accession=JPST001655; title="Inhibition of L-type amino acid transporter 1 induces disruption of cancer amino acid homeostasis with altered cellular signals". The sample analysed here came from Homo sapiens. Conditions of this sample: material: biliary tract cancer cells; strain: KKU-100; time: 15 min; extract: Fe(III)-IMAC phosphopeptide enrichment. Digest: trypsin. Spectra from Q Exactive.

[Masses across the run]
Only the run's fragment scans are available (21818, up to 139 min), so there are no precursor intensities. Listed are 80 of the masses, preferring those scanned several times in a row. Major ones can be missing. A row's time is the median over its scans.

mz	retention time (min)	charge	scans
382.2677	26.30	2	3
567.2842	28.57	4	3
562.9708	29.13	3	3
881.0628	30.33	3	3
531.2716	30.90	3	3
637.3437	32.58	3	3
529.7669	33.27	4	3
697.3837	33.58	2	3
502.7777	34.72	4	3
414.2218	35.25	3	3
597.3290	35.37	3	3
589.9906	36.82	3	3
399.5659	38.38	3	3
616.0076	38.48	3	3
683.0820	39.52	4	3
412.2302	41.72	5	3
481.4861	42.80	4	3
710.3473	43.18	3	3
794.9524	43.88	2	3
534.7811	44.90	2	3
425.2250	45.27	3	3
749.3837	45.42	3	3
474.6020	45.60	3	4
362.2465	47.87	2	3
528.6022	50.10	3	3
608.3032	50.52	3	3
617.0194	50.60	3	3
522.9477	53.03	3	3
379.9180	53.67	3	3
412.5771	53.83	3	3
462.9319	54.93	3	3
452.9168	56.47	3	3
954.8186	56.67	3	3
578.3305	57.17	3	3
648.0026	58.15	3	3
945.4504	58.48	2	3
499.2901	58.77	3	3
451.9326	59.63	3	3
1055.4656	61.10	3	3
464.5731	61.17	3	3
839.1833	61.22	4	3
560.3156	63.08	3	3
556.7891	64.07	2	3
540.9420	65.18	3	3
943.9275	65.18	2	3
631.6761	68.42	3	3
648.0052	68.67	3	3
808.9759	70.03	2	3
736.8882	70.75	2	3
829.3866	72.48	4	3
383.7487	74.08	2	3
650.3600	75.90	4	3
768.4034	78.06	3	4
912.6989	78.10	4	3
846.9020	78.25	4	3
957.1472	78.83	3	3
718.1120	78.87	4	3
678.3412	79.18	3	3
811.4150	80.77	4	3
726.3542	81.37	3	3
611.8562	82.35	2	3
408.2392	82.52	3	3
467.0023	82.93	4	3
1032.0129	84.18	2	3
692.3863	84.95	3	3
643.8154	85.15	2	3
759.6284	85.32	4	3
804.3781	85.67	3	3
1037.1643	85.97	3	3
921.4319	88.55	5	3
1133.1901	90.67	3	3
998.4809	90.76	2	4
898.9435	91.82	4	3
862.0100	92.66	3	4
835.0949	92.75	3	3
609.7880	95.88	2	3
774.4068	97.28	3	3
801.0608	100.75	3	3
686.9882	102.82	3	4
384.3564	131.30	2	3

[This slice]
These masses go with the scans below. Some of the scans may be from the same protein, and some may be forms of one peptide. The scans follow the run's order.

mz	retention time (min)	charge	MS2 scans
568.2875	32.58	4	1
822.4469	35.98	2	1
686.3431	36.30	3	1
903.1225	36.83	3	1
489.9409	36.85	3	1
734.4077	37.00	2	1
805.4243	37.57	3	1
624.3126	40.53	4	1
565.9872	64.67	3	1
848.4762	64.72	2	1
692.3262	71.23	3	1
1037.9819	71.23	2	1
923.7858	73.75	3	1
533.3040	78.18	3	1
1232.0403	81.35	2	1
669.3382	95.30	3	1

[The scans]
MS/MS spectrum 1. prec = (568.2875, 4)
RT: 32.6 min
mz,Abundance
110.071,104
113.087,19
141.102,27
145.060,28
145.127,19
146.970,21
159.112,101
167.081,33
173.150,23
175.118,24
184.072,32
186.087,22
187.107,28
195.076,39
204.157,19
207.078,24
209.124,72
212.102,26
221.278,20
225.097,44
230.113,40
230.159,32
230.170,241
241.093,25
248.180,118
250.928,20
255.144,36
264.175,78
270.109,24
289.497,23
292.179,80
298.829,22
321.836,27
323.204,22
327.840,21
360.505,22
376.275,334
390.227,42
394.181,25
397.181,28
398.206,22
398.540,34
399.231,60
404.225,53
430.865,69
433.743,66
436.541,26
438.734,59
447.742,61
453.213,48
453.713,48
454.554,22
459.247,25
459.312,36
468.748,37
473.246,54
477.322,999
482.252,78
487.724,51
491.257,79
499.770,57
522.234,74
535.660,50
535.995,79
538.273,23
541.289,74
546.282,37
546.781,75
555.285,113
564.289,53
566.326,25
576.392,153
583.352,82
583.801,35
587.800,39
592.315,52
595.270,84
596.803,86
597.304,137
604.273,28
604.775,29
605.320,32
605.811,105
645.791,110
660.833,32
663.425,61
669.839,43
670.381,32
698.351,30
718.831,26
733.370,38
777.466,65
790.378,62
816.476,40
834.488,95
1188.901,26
Peptide call: [TMT6plex]-GRAS[Phospho]SHSSQTQGGGSVTK[TMT6plex]
P(correct): 95%
Protein: Prelamin-A/C (LMNA, P02545)
Assigned peaks: 110.071 immonium H, 145.060 internal GS, 159.112 internal SV-CO, 186.087 internal QG, 187.107 internal SV, 212.102 internal QT-H2O, 225.097 internal SH, 230.113 internal QT, 230.159 y2-H2O 2+, 230.170 whole tag, 292.179 b4-H3PO4 2+, 376.275 y1, 404.225 b6-H3PO4 2+, 447.742 b7-H3PO4 2+, 453.213 b6 2+, 453.713 b6 2+ isotope, 459.312 y2-H2O, 477.322 y2, 487.724 b7-H2O 2+, 491.257 b8-H3PO4 2+, 555.285 b9-H3PO4 2+, 576.392 y3, 583.352 b4-H3PO4, 595.270 b9-H2O 2+, 604.273 b9 2+, 604.775 b9 2+ isotope, 605.811 b10-H3PO4 2+, 645.791 b10-H2O 2+, 663.425 y4, 669.839 b11-H3PO4 2+, 670.381 b5-H3PO4, 698.351 b12-H3PO4 2+, 718.831 b11 2+, 777.466 y6, 816.476 y7-H2O, 834.488 y7

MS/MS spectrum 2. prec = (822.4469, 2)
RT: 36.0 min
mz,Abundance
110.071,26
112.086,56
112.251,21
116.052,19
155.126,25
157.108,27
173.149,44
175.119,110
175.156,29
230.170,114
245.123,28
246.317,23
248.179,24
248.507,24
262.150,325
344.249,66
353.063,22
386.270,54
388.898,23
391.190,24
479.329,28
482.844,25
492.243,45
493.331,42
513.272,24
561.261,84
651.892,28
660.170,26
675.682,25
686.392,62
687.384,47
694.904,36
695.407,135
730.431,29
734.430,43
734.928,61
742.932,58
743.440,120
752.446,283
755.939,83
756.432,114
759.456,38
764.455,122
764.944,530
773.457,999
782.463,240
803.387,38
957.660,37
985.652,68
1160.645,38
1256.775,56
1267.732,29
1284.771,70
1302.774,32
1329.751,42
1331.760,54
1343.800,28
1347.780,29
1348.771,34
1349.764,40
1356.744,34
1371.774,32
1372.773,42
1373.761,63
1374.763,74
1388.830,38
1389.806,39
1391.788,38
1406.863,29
Peptide call: [TMT6plex]-RK[TMT6plex]LES[Phospho]TESR
P(correct): 95%
Protein: Prelamin-A/C (LMNA, P02545)
Assigned peaks: 112.086 immonium R-NH3, 157.108 y1-H2O, 175.119 y1, 230.170 whole tag, 245.123 y2-NH3, 262.150 y2, 386.270 b1, 391.190 y3, 492.243 y4, 493.331 b4 2+, 561.261 y5-H3PO4, 773.457 parent-H3PO4 2+, 803.387 y7-H3PO4, 957.660 a4, 985.652 b4, 1160.645 y8-H3PO4, 1284.771 b7-H3PO4

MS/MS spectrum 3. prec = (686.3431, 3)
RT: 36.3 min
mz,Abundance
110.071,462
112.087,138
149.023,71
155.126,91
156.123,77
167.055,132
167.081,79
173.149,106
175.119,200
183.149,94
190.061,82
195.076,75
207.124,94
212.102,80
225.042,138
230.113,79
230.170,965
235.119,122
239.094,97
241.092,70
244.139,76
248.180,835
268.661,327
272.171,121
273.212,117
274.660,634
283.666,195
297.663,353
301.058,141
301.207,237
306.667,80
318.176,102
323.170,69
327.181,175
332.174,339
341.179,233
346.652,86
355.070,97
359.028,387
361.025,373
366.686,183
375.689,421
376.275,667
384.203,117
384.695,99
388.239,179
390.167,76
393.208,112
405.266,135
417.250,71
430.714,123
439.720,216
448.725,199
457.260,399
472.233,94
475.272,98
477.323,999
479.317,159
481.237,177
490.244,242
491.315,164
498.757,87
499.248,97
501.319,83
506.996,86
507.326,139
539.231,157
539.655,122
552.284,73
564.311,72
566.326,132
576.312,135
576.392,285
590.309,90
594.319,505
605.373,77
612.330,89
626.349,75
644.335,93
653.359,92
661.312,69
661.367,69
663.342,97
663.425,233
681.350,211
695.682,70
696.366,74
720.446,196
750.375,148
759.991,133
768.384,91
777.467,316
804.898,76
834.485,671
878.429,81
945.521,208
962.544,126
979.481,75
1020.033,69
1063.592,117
Relative to scan 1, the neutral mass is about 213.11 Da lighter. The peaks in common include scan 1's y1, y2, y3, y4, y6 and y7.
Peptide call: [TMT6plex]-ASSHS[Phospho]SQTQGGGSVTK[TMT6plex]
P(correct): 90%
Next best: [TMT6plex]-ASS[Phospho]HSSQTQGGGSVTK[TMT6plex], probability 10%
Protein: Prelamin-A/C (LMNA, P02545)
Assigned peaks for the leading candidate: 110.071 immonium H, 230.170 whole tag, 273.212 a1, 297.663 b4-H2O 2+, 301.207 b1, 306.667 b4 2+, 341.179 b5-H3PO4 2+, 376.275 y1, 384.695 b6-H3PO4 2+, 388.239 b2, 390.167 b5 2+, 448.725 b7-H3PO4 2+, 457.260 b3-H2O, 475.272 b3, 477.323 y2, 499.248 b8-H3PO4 2+, 539.231 b8-H2O 2+, 576.392 y3, 594.319 b4-H2O, 612.330 b4, 663.425 y4, 681.350 b5-H3PO4, 720.446 y5, 768.384 b6-H3PO4, 777.467 y6, 834.485 y7, 945.521 y8-NH3, 962.544 y8, 1063.592 y9

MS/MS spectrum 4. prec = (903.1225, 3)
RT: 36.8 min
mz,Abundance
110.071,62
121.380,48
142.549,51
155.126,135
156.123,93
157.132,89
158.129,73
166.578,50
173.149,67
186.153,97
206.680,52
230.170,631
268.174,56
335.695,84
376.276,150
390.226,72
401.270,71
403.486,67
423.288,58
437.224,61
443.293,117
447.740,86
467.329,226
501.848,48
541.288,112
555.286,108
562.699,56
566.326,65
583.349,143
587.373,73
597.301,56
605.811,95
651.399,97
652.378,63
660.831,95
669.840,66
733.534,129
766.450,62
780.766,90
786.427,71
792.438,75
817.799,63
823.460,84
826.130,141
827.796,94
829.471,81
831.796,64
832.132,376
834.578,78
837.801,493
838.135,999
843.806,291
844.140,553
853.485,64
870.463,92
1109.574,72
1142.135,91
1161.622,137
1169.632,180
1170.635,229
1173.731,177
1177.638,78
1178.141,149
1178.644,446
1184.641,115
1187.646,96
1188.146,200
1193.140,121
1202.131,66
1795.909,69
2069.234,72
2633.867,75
Peptide call: [TMT6plex]-GRAS[Phospho]SHSSQTQGGGS[Phospho]VTK[TMT6plex]K[TMT6plex]
P(correct): 55%
Next best: [TMT6plex]-GRASS[Phospho]HSSQTQGGGS[Phospho]VTK[TMT6plex]K[TMT6plex], probability 35%; [TMT6plex]-GRASSHS[Phospho]SQTQGGGS[Phospho]VTK[TMT6plex]K[TMT6plex], probability 5%
Protein: Prelamin-A/C (LMNA, P02545)
Assigned peaks for the leading candidate: 110.071 immonium H, 230.170 whole tag, 335.695 b5-H3PO4 2+, 376.276 y1, 443.293 b2, 447.740 b7-H3PO4 2+, 467.329 y4 2+, 555.286 b9-H3PO4 2+, 583.349 b4-H3PO4, 587.373 y8-H3PO4 2+, 605.811 b10-H3PO4 2+, 651.399 y9-H3PO4 2+, 669.840 b11-H3PO4 2+, 733.534 y2, 834.578 y3, 870.463 parent-H3PO4 3+, 1109.574 b9-H3PO4, 1173.731 y8-H3PO4

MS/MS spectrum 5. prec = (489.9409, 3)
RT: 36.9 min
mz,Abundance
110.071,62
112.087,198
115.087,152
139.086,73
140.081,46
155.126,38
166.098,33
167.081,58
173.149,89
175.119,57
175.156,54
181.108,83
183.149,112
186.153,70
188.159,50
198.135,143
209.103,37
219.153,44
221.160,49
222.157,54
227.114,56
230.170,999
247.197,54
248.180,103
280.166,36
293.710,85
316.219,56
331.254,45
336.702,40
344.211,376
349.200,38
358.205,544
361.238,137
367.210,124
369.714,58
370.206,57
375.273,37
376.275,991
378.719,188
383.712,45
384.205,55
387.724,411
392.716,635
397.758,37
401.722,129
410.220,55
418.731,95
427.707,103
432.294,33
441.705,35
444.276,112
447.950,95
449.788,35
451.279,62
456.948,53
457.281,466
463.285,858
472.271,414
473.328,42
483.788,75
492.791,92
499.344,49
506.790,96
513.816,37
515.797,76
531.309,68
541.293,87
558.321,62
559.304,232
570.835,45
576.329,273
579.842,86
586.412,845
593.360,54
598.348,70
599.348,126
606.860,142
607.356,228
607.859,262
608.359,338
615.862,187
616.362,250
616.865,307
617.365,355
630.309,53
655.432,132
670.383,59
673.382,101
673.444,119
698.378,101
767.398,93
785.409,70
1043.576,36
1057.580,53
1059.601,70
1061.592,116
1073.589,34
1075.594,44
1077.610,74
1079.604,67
Peptide call: [TMT6plex]-NQSRS[Phospho]PIK[TMT6plex]
P(correct): 99%
Protein: Rap1 GTPase-activating protein 2 (RAP1GAP2, Q684P5)
Assigned peaks: 112.087 immonium R-NH3, 230.170 whole tag, 293.710 y3 2+, 316.219 a1, 344.211 b1, 349.200 b4-H2O 2+, 358.205 b4 2+, 376.275 y1, 392.716 b5-H3PO4 2+, 441.705 b5 2+, 444.276 a2, 449.788 y6-H3PO4 2+, 457.281 parent-H3PO4 3+, 472.271 b2, 513.816 y7-H3PO4 2+, 531.309 a3, 541.293 b3-H2O, 559.304 b3, 586.412 y3, 655.432 y4-H3PO4, 698.378 b4-NH3

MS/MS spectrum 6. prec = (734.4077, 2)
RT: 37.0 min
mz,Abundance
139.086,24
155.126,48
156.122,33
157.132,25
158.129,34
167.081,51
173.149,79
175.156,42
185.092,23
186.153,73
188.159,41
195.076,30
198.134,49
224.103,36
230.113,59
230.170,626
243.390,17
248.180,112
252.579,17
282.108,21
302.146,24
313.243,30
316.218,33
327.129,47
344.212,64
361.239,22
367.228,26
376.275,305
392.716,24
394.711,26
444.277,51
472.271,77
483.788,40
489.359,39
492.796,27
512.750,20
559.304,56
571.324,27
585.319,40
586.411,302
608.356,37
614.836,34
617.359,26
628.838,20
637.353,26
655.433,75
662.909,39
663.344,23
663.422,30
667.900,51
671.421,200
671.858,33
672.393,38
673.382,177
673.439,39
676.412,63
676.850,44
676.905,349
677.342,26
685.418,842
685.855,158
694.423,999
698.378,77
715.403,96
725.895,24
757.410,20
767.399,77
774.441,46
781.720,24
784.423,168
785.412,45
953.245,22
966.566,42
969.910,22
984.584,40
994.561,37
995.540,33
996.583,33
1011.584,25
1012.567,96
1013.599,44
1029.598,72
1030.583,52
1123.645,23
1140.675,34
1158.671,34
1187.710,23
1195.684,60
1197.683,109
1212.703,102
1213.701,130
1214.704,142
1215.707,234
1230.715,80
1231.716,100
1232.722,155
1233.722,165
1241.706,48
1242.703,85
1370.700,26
The same neutral mass as scan 5, at another charge and at about the same time. The peaks in common include that scan's b1, b2, b3, y1 and y3.
Peptide call: [TMT6plex]-NQSRS[Phospho]PIK[TMT6plex]
P(correct): 99%
Protein: Rap1 GTPase-activating protein 2 (RAP1GAP2, Q684P5)
Assigned peaks: 230.170 whole tag, 316.218 a1, 344.212 b1, 376.275 y1, 392.716 b5-H3PO4 2+, 444.277 a2, 472.271 b2, 489.359 y2, 559.304 b3, 586.411 y3, 655.433 y4-H3PO4, 685.418 parent-H3PO4 2+, 698.378 b4-NH3, 715.403 b4, 725.895 parent-NH3 2+, 784.423 b5-H3PO4, 994.561 b7-H3PO4

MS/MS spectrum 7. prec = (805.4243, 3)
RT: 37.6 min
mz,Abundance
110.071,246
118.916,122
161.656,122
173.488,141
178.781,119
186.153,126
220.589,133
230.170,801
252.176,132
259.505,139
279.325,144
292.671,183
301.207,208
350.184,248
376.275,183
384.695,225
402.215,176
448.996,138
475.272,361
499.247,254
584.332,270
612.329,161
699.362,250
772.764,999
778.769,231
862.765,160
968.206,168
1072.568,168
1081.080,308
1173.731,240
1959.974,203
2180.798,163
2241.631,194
Compared with scan 3, this peptide measures about 357.24 Da heavier. Recurring here: scan 3's b1, b3, b4 and y1.
Peptide call: [TMT6plex]-ASSHSS[Phospho]QTQGGGSVTK[TMT6plex]K[TMT6plex]
P(correct): 55%
Next best: [TMT6plex]-ASSHSSQT[Phospho]QGGGSVTK[TMT6plex]K[TMT6plex], probability 15%; [TMT6plex]-ASSHSSQTQGGGS[Phospho]VTK[TMT6plex]K[TMT6plex], probability 10%; [TMT6plex]-ASSHSSQTQGGGSVT[Phospho]K[TMT6plex]K[TMT6plex], probability 10%
Protein: Prelamin-A/C (LMNA, P02545)
Assigned peaks for the leading candidate: 110.071 immonium H, 230.170 whole tag, 301.207 b1, 350.184 b5 2+, 376.275 y1, 384.695 b6-H3PO4 2+, 475.272 b3, 499.247 b8-H3PO4 2+, 584.332 a4, 612.329 b4, 699.362 b5, 772.764 parent-H3PO4 3+, 1173.731 y8-H2O

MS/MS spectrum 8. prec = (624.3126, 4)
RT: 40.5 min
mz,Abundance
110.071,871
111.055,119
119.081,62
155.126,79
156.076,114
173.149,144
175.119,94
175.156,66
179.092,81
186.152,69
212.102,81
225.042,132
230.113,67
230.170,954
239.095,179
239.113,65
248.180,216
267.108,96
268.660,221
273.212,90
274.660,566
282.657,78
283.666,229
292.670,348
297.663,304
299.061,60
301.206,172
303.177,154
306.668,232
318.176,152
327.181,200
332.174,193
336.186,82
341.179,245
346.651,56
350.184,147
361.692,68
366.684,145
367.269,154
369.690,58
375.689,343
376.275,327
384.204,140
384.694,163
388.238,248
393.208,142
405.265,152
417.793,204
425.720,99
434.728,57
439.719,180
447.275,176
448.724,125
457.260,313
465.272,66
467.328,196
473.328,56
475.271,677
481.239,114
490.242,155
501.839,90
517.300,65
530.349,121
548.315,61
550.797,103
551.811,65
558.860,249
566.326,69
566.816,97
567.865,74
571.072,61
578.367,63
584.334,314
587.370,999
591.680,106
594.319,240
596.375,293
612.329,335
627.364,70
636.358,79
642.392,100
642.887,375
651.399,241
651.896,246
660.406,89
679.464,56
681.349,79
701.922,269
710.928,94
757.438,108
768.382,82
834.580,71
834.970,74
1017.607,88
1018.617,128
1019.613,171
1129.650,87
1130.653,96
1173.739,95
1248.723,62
Against scan 3, this peptide measures about 437.21 Da heavier. The peaks in common include that scan's b1, b2, b3, b4, b4 2+ and y1.
Peptide call: [TMT6plex]-ASSHSS[Phospho]QTQGGGS[Phospho]VTK[TMT6plex]K[TMT6plex]
P(correct): 60%
Next best: [TMT6plex]-ASSHS[Phospho]SQTQGGGS[Phospho]VTK[TMT6plex]K[TMT6plex], probability 40%
Protein: Prelamin-A/C (LMNA, P02545)
Assigned peaks for the leading candidate: 110.071 immonium H, 212.102 internal QT-H2O, 230.113 internal QT, 230.170 whole tag, 273.212 a1, 297.663 b4-H2O 2+, 301.206 b1, 306.668 b4 2+, 341.179 b5-H2O 2+, 350.184 b5 2+, 367.269 y2 2+, 376.275 y1, 384.694 b6-H3PO4 2+, 388.238 b2, 417.793 y3 2+, 447.275 a3, 448.724 b7-H3PO4 2+, 457.260 b3-H2O, 467.328 y4 2+, 475.271 b3, 501.839 y5-H3PO4 2+, 530.349 y6-H3PO4 2+, 558.860 y7-H3PO4 2+, 584.334 a4, 587.370 y8-H3PO4 2+, 594.319 b4-H2O, 612.329 b4, 636.358 y8 2+, 651.399 y9-H3PO4 2+, 651.896 y9-H3PO4 2+ isotope, 681.349 b5-H2O, 701.922 y10-H3PO4 2+, 768.382 b6-H3PO4, 834.580 y3, 1173.739 y8-H3PO4

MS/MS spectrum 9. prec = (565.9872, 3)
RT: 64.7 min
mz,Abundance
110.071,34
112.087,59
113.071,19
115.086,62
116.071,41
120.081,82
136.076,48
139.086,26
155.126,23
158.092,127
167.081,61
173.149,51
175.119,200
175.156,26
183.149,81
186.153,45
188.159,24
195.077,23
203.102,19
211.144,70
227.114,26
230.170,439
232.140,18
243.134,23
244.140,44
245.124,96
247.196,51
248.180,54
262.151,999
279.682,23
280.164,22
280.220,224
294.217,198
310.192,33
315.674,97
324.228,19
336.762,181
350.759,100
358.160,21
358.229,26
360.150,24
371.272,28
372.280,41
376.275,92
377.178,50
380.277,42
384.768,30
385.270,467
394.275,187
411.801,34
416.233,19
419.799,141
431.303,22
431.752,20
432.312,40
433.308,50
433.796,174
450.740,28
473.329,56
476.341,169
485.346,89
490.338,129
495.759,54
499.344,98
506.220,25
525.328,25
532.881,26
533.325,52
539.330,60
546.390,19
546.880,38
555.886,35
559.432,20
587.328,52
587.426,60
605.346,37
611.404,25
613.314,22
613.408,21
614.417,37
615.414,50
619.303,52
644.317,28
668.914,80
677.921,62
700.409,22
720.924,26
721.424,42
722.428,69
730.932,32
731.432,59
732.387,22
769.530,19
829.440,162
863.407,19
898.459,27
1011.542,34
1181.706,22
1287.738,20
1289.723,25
Peptide call: [TMT6plex]-K[TMT6plex]LS[Phospho]PIIEDSR
P(correct): 99%
Protein: Mitotic checkpoint serine/threonine-protein kinase BUB1 beta (BUB1B, O60566)
Assigned peaks: 112.087 immonium R-NH3, 158.092 y1-NH3, 175.119 y1, 183.149 internal PI-CO, 211.144 internal PI, 230.170 whole tag, 243.134 internal IE, 244.140 y2-H2O, 245.124 y2-NH3, 262.151 y2, 294.217 b1 2+, 324.228 internal PII, 350.759 b2 2+, 358.160 internal IED, 360.150 y3-NH3, 377.178 y3, 385.270 b3-H3PO4 2+, 433.796 b4-H3PO4 2+, 490.338 b5-H3PO4 2+, 506.220 y4, 533.325 parent-H3PO4 3+, 539.330 b5 2+, 546.880 b6-H3PO4 2+, 559.432 a1, 587.426 b1, 611.404 b7-H3PO4 2+, 619.303 y5, 668.914 b8-H3PO4 2+, 732.387 y6, 769.530 b3-H3PO4, 829.440 y7, 898.459 y8-H3PO4, 1011.542 y9-H3PO4

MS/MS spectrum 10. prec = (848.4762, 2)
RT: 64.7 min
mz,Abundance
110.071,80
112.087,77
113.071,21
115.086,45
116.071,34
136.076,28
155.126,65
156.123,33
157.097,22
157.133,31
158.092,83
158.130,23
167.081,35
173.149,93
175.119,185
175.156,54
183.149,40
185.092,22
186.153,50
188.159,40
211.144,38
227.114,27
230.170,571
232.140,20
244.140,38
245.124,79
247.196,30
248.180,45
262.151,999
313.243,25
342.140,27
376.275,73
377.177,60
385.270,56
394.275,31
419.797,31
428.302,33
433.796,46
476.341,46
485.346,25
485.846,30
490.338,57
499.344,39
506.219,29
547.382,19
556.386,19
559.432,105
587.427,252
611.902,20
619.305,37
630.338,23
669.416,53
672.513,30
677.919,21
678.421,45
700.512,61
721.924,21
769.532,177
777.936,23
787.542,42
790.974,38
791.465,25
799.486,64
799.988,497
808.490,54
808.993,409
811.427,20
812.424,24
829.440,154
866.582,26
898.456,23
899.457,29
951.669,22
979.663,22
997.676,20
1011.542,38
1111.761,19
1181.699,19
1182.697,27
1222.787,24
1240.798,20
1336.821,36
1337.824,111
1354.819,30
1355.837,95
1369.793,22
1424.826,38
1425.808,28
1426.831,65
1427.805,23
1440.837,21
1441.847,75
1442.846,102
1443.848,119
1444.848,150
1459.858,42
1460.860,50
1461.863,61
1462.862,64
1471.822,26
Same neutral mass as scan 9, at another charge and at about the same time. Shared peaks include that scan's b1, y1, y2, y3, y4, y5 and y7.
Peptide call: [TMT6plex]-K[TMT6plex]LS[Phospho]PIIEDSR
P(correct): 99%
Protein: Mitotic checkpoint serine/threonine-protein kinase BUB1 beta (BUB1B, O60566)
Assigned peaks: 112.087 immonium R-NH3, 158.092 y1-NH3, 175.119 y1, 230.170 whole tag, 244.140 y2-H2O, 245.124 y2-NH3, 262.151 y2, 377.177 y3, 490.338 b5-H3PO4 2+, 506.219 y4, 559.432 a1, 587.427 b1, 619.305 y5, 672.513 a2, 700.512 b2, 769.532 b3-H3PO4, 799.486 parent-H3PO4 2+, 811.427 y7-H2O, 829.440 y7, 866.582 b4-H3PO4, 898.456 y8-H3PO4, 979.663 b5-H3PO4, 1011.542 y9-H3PO4, 1336.821 b8-H3PO4

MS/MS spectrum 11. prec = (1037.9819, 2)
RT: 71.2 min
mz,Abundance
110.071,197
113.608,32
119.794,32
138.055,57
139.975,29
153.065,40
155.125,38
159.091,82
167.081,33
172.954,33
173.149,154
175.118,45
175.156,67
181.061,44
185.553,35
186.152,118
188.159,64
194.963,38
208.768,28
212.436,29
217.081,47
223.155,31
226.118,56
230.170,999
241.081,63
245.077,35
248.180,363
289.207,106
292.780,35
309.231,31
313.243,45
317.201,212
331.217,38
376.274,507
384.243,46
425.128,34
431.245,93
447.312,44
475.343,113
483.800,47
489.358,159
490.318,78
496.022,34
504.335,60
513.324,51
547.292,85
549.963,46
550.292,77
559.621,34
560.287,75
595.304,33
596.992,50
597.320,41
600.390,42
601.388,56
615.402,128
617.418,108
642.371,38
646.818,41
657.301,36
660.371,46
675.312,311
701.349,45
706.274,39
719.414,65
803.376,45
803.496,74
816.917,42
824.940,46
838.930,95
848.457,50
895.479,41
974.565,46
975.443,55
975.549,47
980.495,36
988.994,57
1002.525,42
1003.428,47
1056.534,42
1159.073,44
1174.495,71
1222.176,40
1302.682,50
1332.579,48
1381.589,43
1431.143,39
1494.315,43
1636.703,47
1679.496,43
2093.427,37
Peptide call: [TMT6plex]-SNEDQS[Phospho]MGNWQIK[TMT6plex]
P(correct): 90%
Protein: Prelamin-A/C (LMNA, P02545)
Assigned peaks: 159.091 immonium W, 230.170 whole tag, 289.207 a1, 317.201 b1, 376.274 y1, 431.245 b2, 489.358 y2, 560.287 b3, 600.390 y3-NH3, 617.418 y3, 657.301 b4-H2O, 675.312 b4, 803.376 b5, 803.496 y4, 974.565 y6, 988.994 parent-H3PO4 2+, 1003.428 b7-H3PO4, 1174.495 b9-H3PO4, 1302.682 y9-H3PO4

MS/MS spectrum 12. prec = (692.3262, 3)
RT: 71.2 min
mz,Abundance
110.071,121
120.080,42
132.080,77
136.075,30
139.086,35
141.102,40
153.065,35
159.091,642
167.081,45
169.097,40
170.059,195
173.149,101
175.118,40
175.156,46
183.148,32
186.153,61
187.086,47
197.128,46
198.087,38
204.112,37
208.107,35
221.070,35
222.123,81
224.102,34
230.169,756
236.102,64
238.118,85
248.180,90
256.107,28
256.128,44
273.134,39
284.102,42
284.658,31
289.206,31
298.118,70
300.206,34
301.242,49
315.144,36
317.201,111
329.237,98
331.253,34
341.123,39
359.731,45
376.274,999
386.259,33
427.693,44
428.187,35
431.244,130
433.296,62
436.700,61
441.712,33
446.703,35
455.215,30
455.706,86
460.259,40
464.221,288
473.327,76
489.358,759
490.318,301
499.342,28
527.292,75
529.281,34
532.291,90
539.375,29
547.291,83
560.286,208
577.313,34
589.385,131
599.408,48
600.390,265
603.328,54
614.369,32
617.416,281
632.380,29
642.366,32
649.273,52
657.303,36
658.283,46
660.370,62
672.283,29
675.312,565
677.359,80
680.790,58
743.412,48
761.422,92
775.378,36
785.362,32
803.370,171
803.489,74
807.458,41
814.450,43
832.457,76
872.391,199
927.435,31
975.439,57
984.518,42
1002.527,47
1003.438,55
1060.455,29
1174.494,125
Same neutral mass as scan 11, in a different charge state and at about the same time. Shared peaks include that scan's b2, b3, b4, b5, y1, y2, y3 and y4.
Peptide call: [TMT6plex]-SNEDQS[Phospho]MGNWQIK[TMT6plex]
P(correct): 99%
Protein: Prelamin-A/C (LMNA, P02545)
Assigned peaks: 159.091 immonium W, 230.169 whole tag, 289.206 a1, 315.144 internal WQ, 317.201 b1, 376.274 y1, 431.244 b2, 489.358 y2, 532.291 a3, 560.286 b3, 599.408 y3-H2O, 600.390 y3-NH3, 617.416 y3, 657.303 b4-H2O, 658.283 b4-NH3, 675.312 b4, 775.378 a5, 785.362 b5-H2O, 803.370 b5, 803.489 y4, 872.391 b6-H3PO4, 1003.438 b7-H3PO4, 1060.455 b8-H3PO4, 1174.494 b9-H3PO4

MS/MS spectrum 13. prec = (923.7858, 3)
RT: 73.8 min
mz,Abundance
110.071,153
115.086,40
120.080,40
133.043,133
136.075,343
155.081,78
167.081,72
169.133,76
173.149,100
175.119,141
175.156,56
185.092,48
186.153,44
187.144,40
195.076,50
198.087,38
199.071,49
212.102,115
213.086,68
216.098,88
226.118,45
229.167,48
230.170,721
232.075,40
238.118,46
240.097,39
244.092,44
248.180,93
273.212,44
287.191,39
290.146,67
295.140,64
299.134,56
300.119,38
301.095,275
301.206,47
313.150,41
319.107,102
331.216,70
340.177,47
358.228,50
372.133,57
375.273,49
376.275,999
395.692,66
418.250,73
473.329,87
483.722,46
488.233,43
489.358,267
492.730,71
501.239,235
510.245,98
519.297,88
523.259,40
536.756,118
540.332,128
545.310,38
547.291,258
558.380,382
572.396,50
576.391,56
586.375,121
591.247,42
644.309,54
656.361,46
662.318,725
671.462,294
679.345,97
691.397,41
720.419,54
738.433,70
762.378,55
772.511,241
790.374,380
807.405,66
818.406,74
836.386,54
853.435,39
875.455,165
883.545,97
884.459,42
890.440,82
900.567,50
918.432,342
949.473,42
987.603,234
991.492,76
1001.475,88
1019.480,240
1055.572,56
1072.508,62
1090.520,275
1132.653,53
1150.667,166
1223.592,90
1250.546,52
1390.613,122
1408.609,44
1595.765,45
Peptide call: [TMT6plex]-TSEDQQTAC[Carbamidomethyl]GTIYSQTLS[Phospho]IK[TMT6plex]
P(correct): 99%
Protein: Mitotic checkpoint serine/threonine-protein kinase BUB1 beta (BUB1B, O60566)
Assigned peaks: 133.043 immonium C(cam), 136.075 immonium Y, 198.087 internal SQ-H2O, 216.098 internal SQ, 230.170 whole tag, 232.075 internal AC[Carbamidomethyl], 244.092 internal DQ, 301.095 internal C[Carbamidomethyl]GT-H2O, 319.107 internal C[Carbamidomethyl]GT, 331.216 b1, 376.275 y1, 418.250 b2, 489.358 y2, 519.297 a3, 547.291 b3, 558.380 y3-H3PO4, 644.309 b4-H2O, 656.361 y3, 662.318 b4, 671.462 y4-H3PO4, 762.378 a5, 772.511 y5-H3PO4, 790.374 b5, 890.440 a6, 900.567 y6-H3PO4, 918.432 b6, 987.603 y7-H3PO4, 991.492 a7, 1001.475 b7-H2O, 1019.480 b7, 1072.508 b8-H2O, 1090.520 b8, 1150.667 y8-H3PO4, 1250.546 b9, 1390.613 b11-H2O, 1408.609 b11

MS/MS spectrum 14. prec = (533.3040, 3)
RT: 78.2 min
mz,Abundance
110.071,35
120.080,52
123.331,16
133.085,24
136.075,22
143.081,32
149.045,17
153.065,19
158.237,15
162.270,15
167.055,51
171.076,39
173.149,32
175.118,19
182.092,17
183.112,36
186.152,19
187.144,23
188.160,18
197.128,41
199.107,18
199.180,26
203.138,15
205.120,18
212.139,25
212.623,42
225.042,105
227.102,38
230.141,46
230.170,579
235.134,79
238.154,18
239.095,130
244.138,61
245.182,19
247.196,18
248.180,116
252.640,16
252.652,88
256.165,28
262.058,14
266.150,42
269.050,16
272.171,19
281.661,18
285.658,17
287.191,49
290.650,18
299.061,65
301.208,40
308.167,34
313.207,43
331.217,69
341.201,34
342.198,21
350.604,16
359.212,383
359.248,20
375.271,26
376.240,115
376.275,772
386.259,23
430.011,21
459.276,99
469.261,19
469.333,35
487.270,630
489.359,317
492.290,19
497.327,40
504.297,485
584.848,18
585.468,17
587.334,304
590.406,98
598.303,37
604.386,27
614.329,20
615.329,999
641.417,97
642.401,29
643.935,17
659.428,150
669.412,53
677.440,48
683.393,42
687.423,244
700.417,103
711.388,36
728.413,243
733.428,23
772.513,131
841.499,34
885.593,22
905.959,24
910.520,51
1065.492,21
Peptide call: [TMT6plex]-EQQLLS[Phospho]TLK[TMT6plex]
P(correct): 99%
Protein: Chromosome-associated kinesin KIF4A (KIF4A, O95239)
Assigned peaks: 230.170 whole tag, 245.182 y2 2+, 287.191 y3-NH3 2+, 331.217 a1, 359.212 b1, 359.248 y1-NH3, 376.275 y1, 459.276 a2, 469.261 b2-H2O, 487.270 b2, 489.359 y2, 492.290 y6 2+, 587.334 a3, 590.406 y3, 598.303 b3-NH3, 615.329 b3, 659.428 y4-H3PO4, 700.417 a4, 711.388 b4-NH3, 728.413 b4, 772.513 y5-H3PO4, 841.499 b5, 885.593 y6-H3PO4, 910.520 b6-H3PO4

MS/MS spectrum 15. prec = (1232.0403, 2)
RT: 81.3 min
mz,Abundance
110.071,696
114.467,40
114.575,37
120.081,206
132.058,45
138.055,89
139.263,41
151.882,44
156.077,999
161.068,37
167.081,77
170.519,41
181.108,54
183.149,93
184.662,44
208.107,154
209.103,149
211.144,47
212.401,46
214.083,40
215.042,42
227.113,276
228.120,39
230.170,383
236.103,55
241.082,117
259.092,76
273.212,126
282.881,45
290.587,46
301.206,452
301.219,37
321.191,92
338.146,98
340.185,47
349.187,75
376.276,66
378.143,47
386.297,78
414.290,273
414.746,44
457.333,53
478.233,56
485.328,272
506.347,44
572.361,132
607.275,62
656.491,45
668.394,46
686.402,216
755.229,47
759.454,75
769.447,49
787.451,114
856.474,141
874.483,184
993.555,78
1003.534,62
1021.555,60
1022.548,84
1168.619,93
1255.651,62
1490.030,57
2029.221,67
Peptide call: [TMT6plex]-ALASNTSFFSGC[Carbamidomethyl]S[Phospho]PIEEEAH
P(correct): 95%
Protein: Chromosome-associated kinesin KIF4A (KIF4A, O95239) (or a close relative)
Assigned peaks: 110.071 immonium H, 120.081 immonium F, 156.077 y1, 183.149 internal PI-CO, 209.103 y2-H2O, 211.144 internal PI, 227.113 y2, 230.170 whole tag, 241.082 internal EE-H2O, 259.092 internal EE, 273.212 a1, 301.206 b1, 338.146 y3-H2O, 340.185 internal PIE, 378.143 internal S[Phospho]PI, 386.297 a2, 414.290 b2, 457.333 a3, 485.328 b3, 572.361 b4, 668.394 b5-H2O, 686.402 b5, 759.454 a6, 769.447 b6-H2O, 787.451 b6, 856.474 b7-H2O, 874.483 b7, 993.555 a8, 1003.534 b8-H2O, 1021.555 b8, 1168.619 b9, 1255.651 b10

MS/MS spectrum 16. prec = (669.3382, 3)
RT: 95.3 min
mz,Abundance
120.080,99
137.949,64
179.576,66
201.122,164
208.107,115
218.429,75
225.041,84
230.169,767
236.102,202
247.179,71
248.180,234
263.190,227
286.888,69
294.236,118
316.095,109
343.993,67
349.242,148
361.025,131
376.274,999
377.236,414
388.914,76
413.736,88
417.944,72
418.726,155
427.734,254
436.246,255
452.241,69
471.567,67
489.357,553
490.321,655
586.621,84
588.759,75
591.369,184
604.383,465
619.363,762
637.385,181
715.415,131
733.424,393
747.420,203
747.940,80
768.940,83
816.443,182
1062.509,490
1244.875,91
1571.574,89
Peptide call: [TMT6plex]-FLEQS[Phospho]MDIEDLK[TMT6plex]
P(correct): 99%
Protein: Chromosome-associated kinesin KIF4A (KIF4A, O95239) (or a close relative)
Assigned peaks: 120.080 immonium F, 230.169 whole tag, 349.242 a1, 376.274 y1, 377.236 b1, 489.357 y2, 490.321 b2, 591.369 a3, 604.383 y3, 619.363 b3, 715.415 y4-H2O, 733.424 y4, 747.420 b4, 816.443 b5-H3PO4, 1062.509 b7-H3PO4

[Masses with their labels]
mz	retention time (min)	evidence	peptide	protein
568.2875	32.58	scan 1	[TMT6plex]-GRAS[Phospho]SHSSQTQGGGSVTK[TMT6plex]	LMNA
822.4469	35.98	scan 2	[TMT6plex]-RK[TMT6plex]LES[Phospho]TESR	LMNA
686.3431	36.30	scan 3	[TMT6plex]-ASSHS[Phospho]SQTQGGGSVTK[TMT6plex] (site uncertain)	LMNA
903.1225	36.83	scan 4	[TMT6plex]-GRAS[Phospho]SHSSQTQGGGS[Phospho]VTK[TMT6plex]K[TMT6plex] (site uncertain)	LMNA
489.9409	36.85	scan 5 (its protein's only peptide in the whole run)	[TMT6plex]-NQSRS[Phospho]PIK[TMT6plex]	RAP1GAP2 (rests on one peptide)
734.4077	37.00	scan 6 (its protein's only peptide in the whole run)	[TMT6plex]-NQSRS[Phospho]PIK[TMT6plex]	RAP1GAP2 (rests on one peptide)
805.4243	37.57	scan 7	[TMT6plex]-ASSHSS[Phospho]QTQGGGSVTK[TMT6plex]K[TMT6plex] (site uncertain)	LMNA
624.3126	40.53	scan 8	[TMT6plex]-ASSHSS[Phospho]QTQGGGS[Phospho]VTK[TMT6plex]K[TMT6plex] (site uncertain)	LMNA
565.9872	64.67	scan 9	[TMT6plex]-K[TMT6plex]LS[Phospho]PIIEDSR	BUB1B
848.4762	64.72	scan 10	[TMT6plex]-K[TMT6plex]LS[Phospho]PIIEDSR	BUB1B
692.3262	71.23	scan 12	[TMT6plex]-SNEDQS[Phospho]MGNWQIK[TMT6plex]	LMNA
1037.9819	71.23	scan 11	[TMT6plex]-SNEDQS[Phospho]MGNWQIK[TMT6plex]	LMNA
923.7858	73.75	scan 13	[TMT6plex]-TSEDQQTAC[Carbamidomethyl]GTIYSQTLS[Phospho]IK[TMT6plex]	BUB1B
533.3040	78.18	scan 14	[TMT6plex]-EQQLLS[Phospho]TLK[TMT6plex]	KIF4A
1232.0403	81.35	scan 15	[TMT6plex]-ALASNTSFFSGC[Carbamidomethyl]S[Phospho]PIEEEAH	KIF4A (or a close relative)
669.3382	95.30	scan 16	[TMT6plex]-FLEQS[Phospho]MDIEDLK[TMT6plex]	KIF4A (or a close relative)

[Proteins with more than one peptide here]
- Scans 1, 2, 3, 4, 7, 8, 11 and 12: 6 peptides of Prelamin-A/C (LMNA, P02545). These scans cover residues 400-427 and 458-470 of its 664 residues.
- Scans 9, 10 and 13: 2 peptides of Mitotic checkpoint serine/threonine-protein kinase BUB1 beta (BUB1B, O60566). These scans cover residues 648-677 of its 1050 residues.
- Scans 14, 15 and 16: 3 peptides of Chromosome-associated kinesin KIF4A (KIF4A, O95239). These scans cover residues 956-964, 1034-1045 and 1213-1232 of its 1232 residues. 2 of the peptides could also come from a close relative.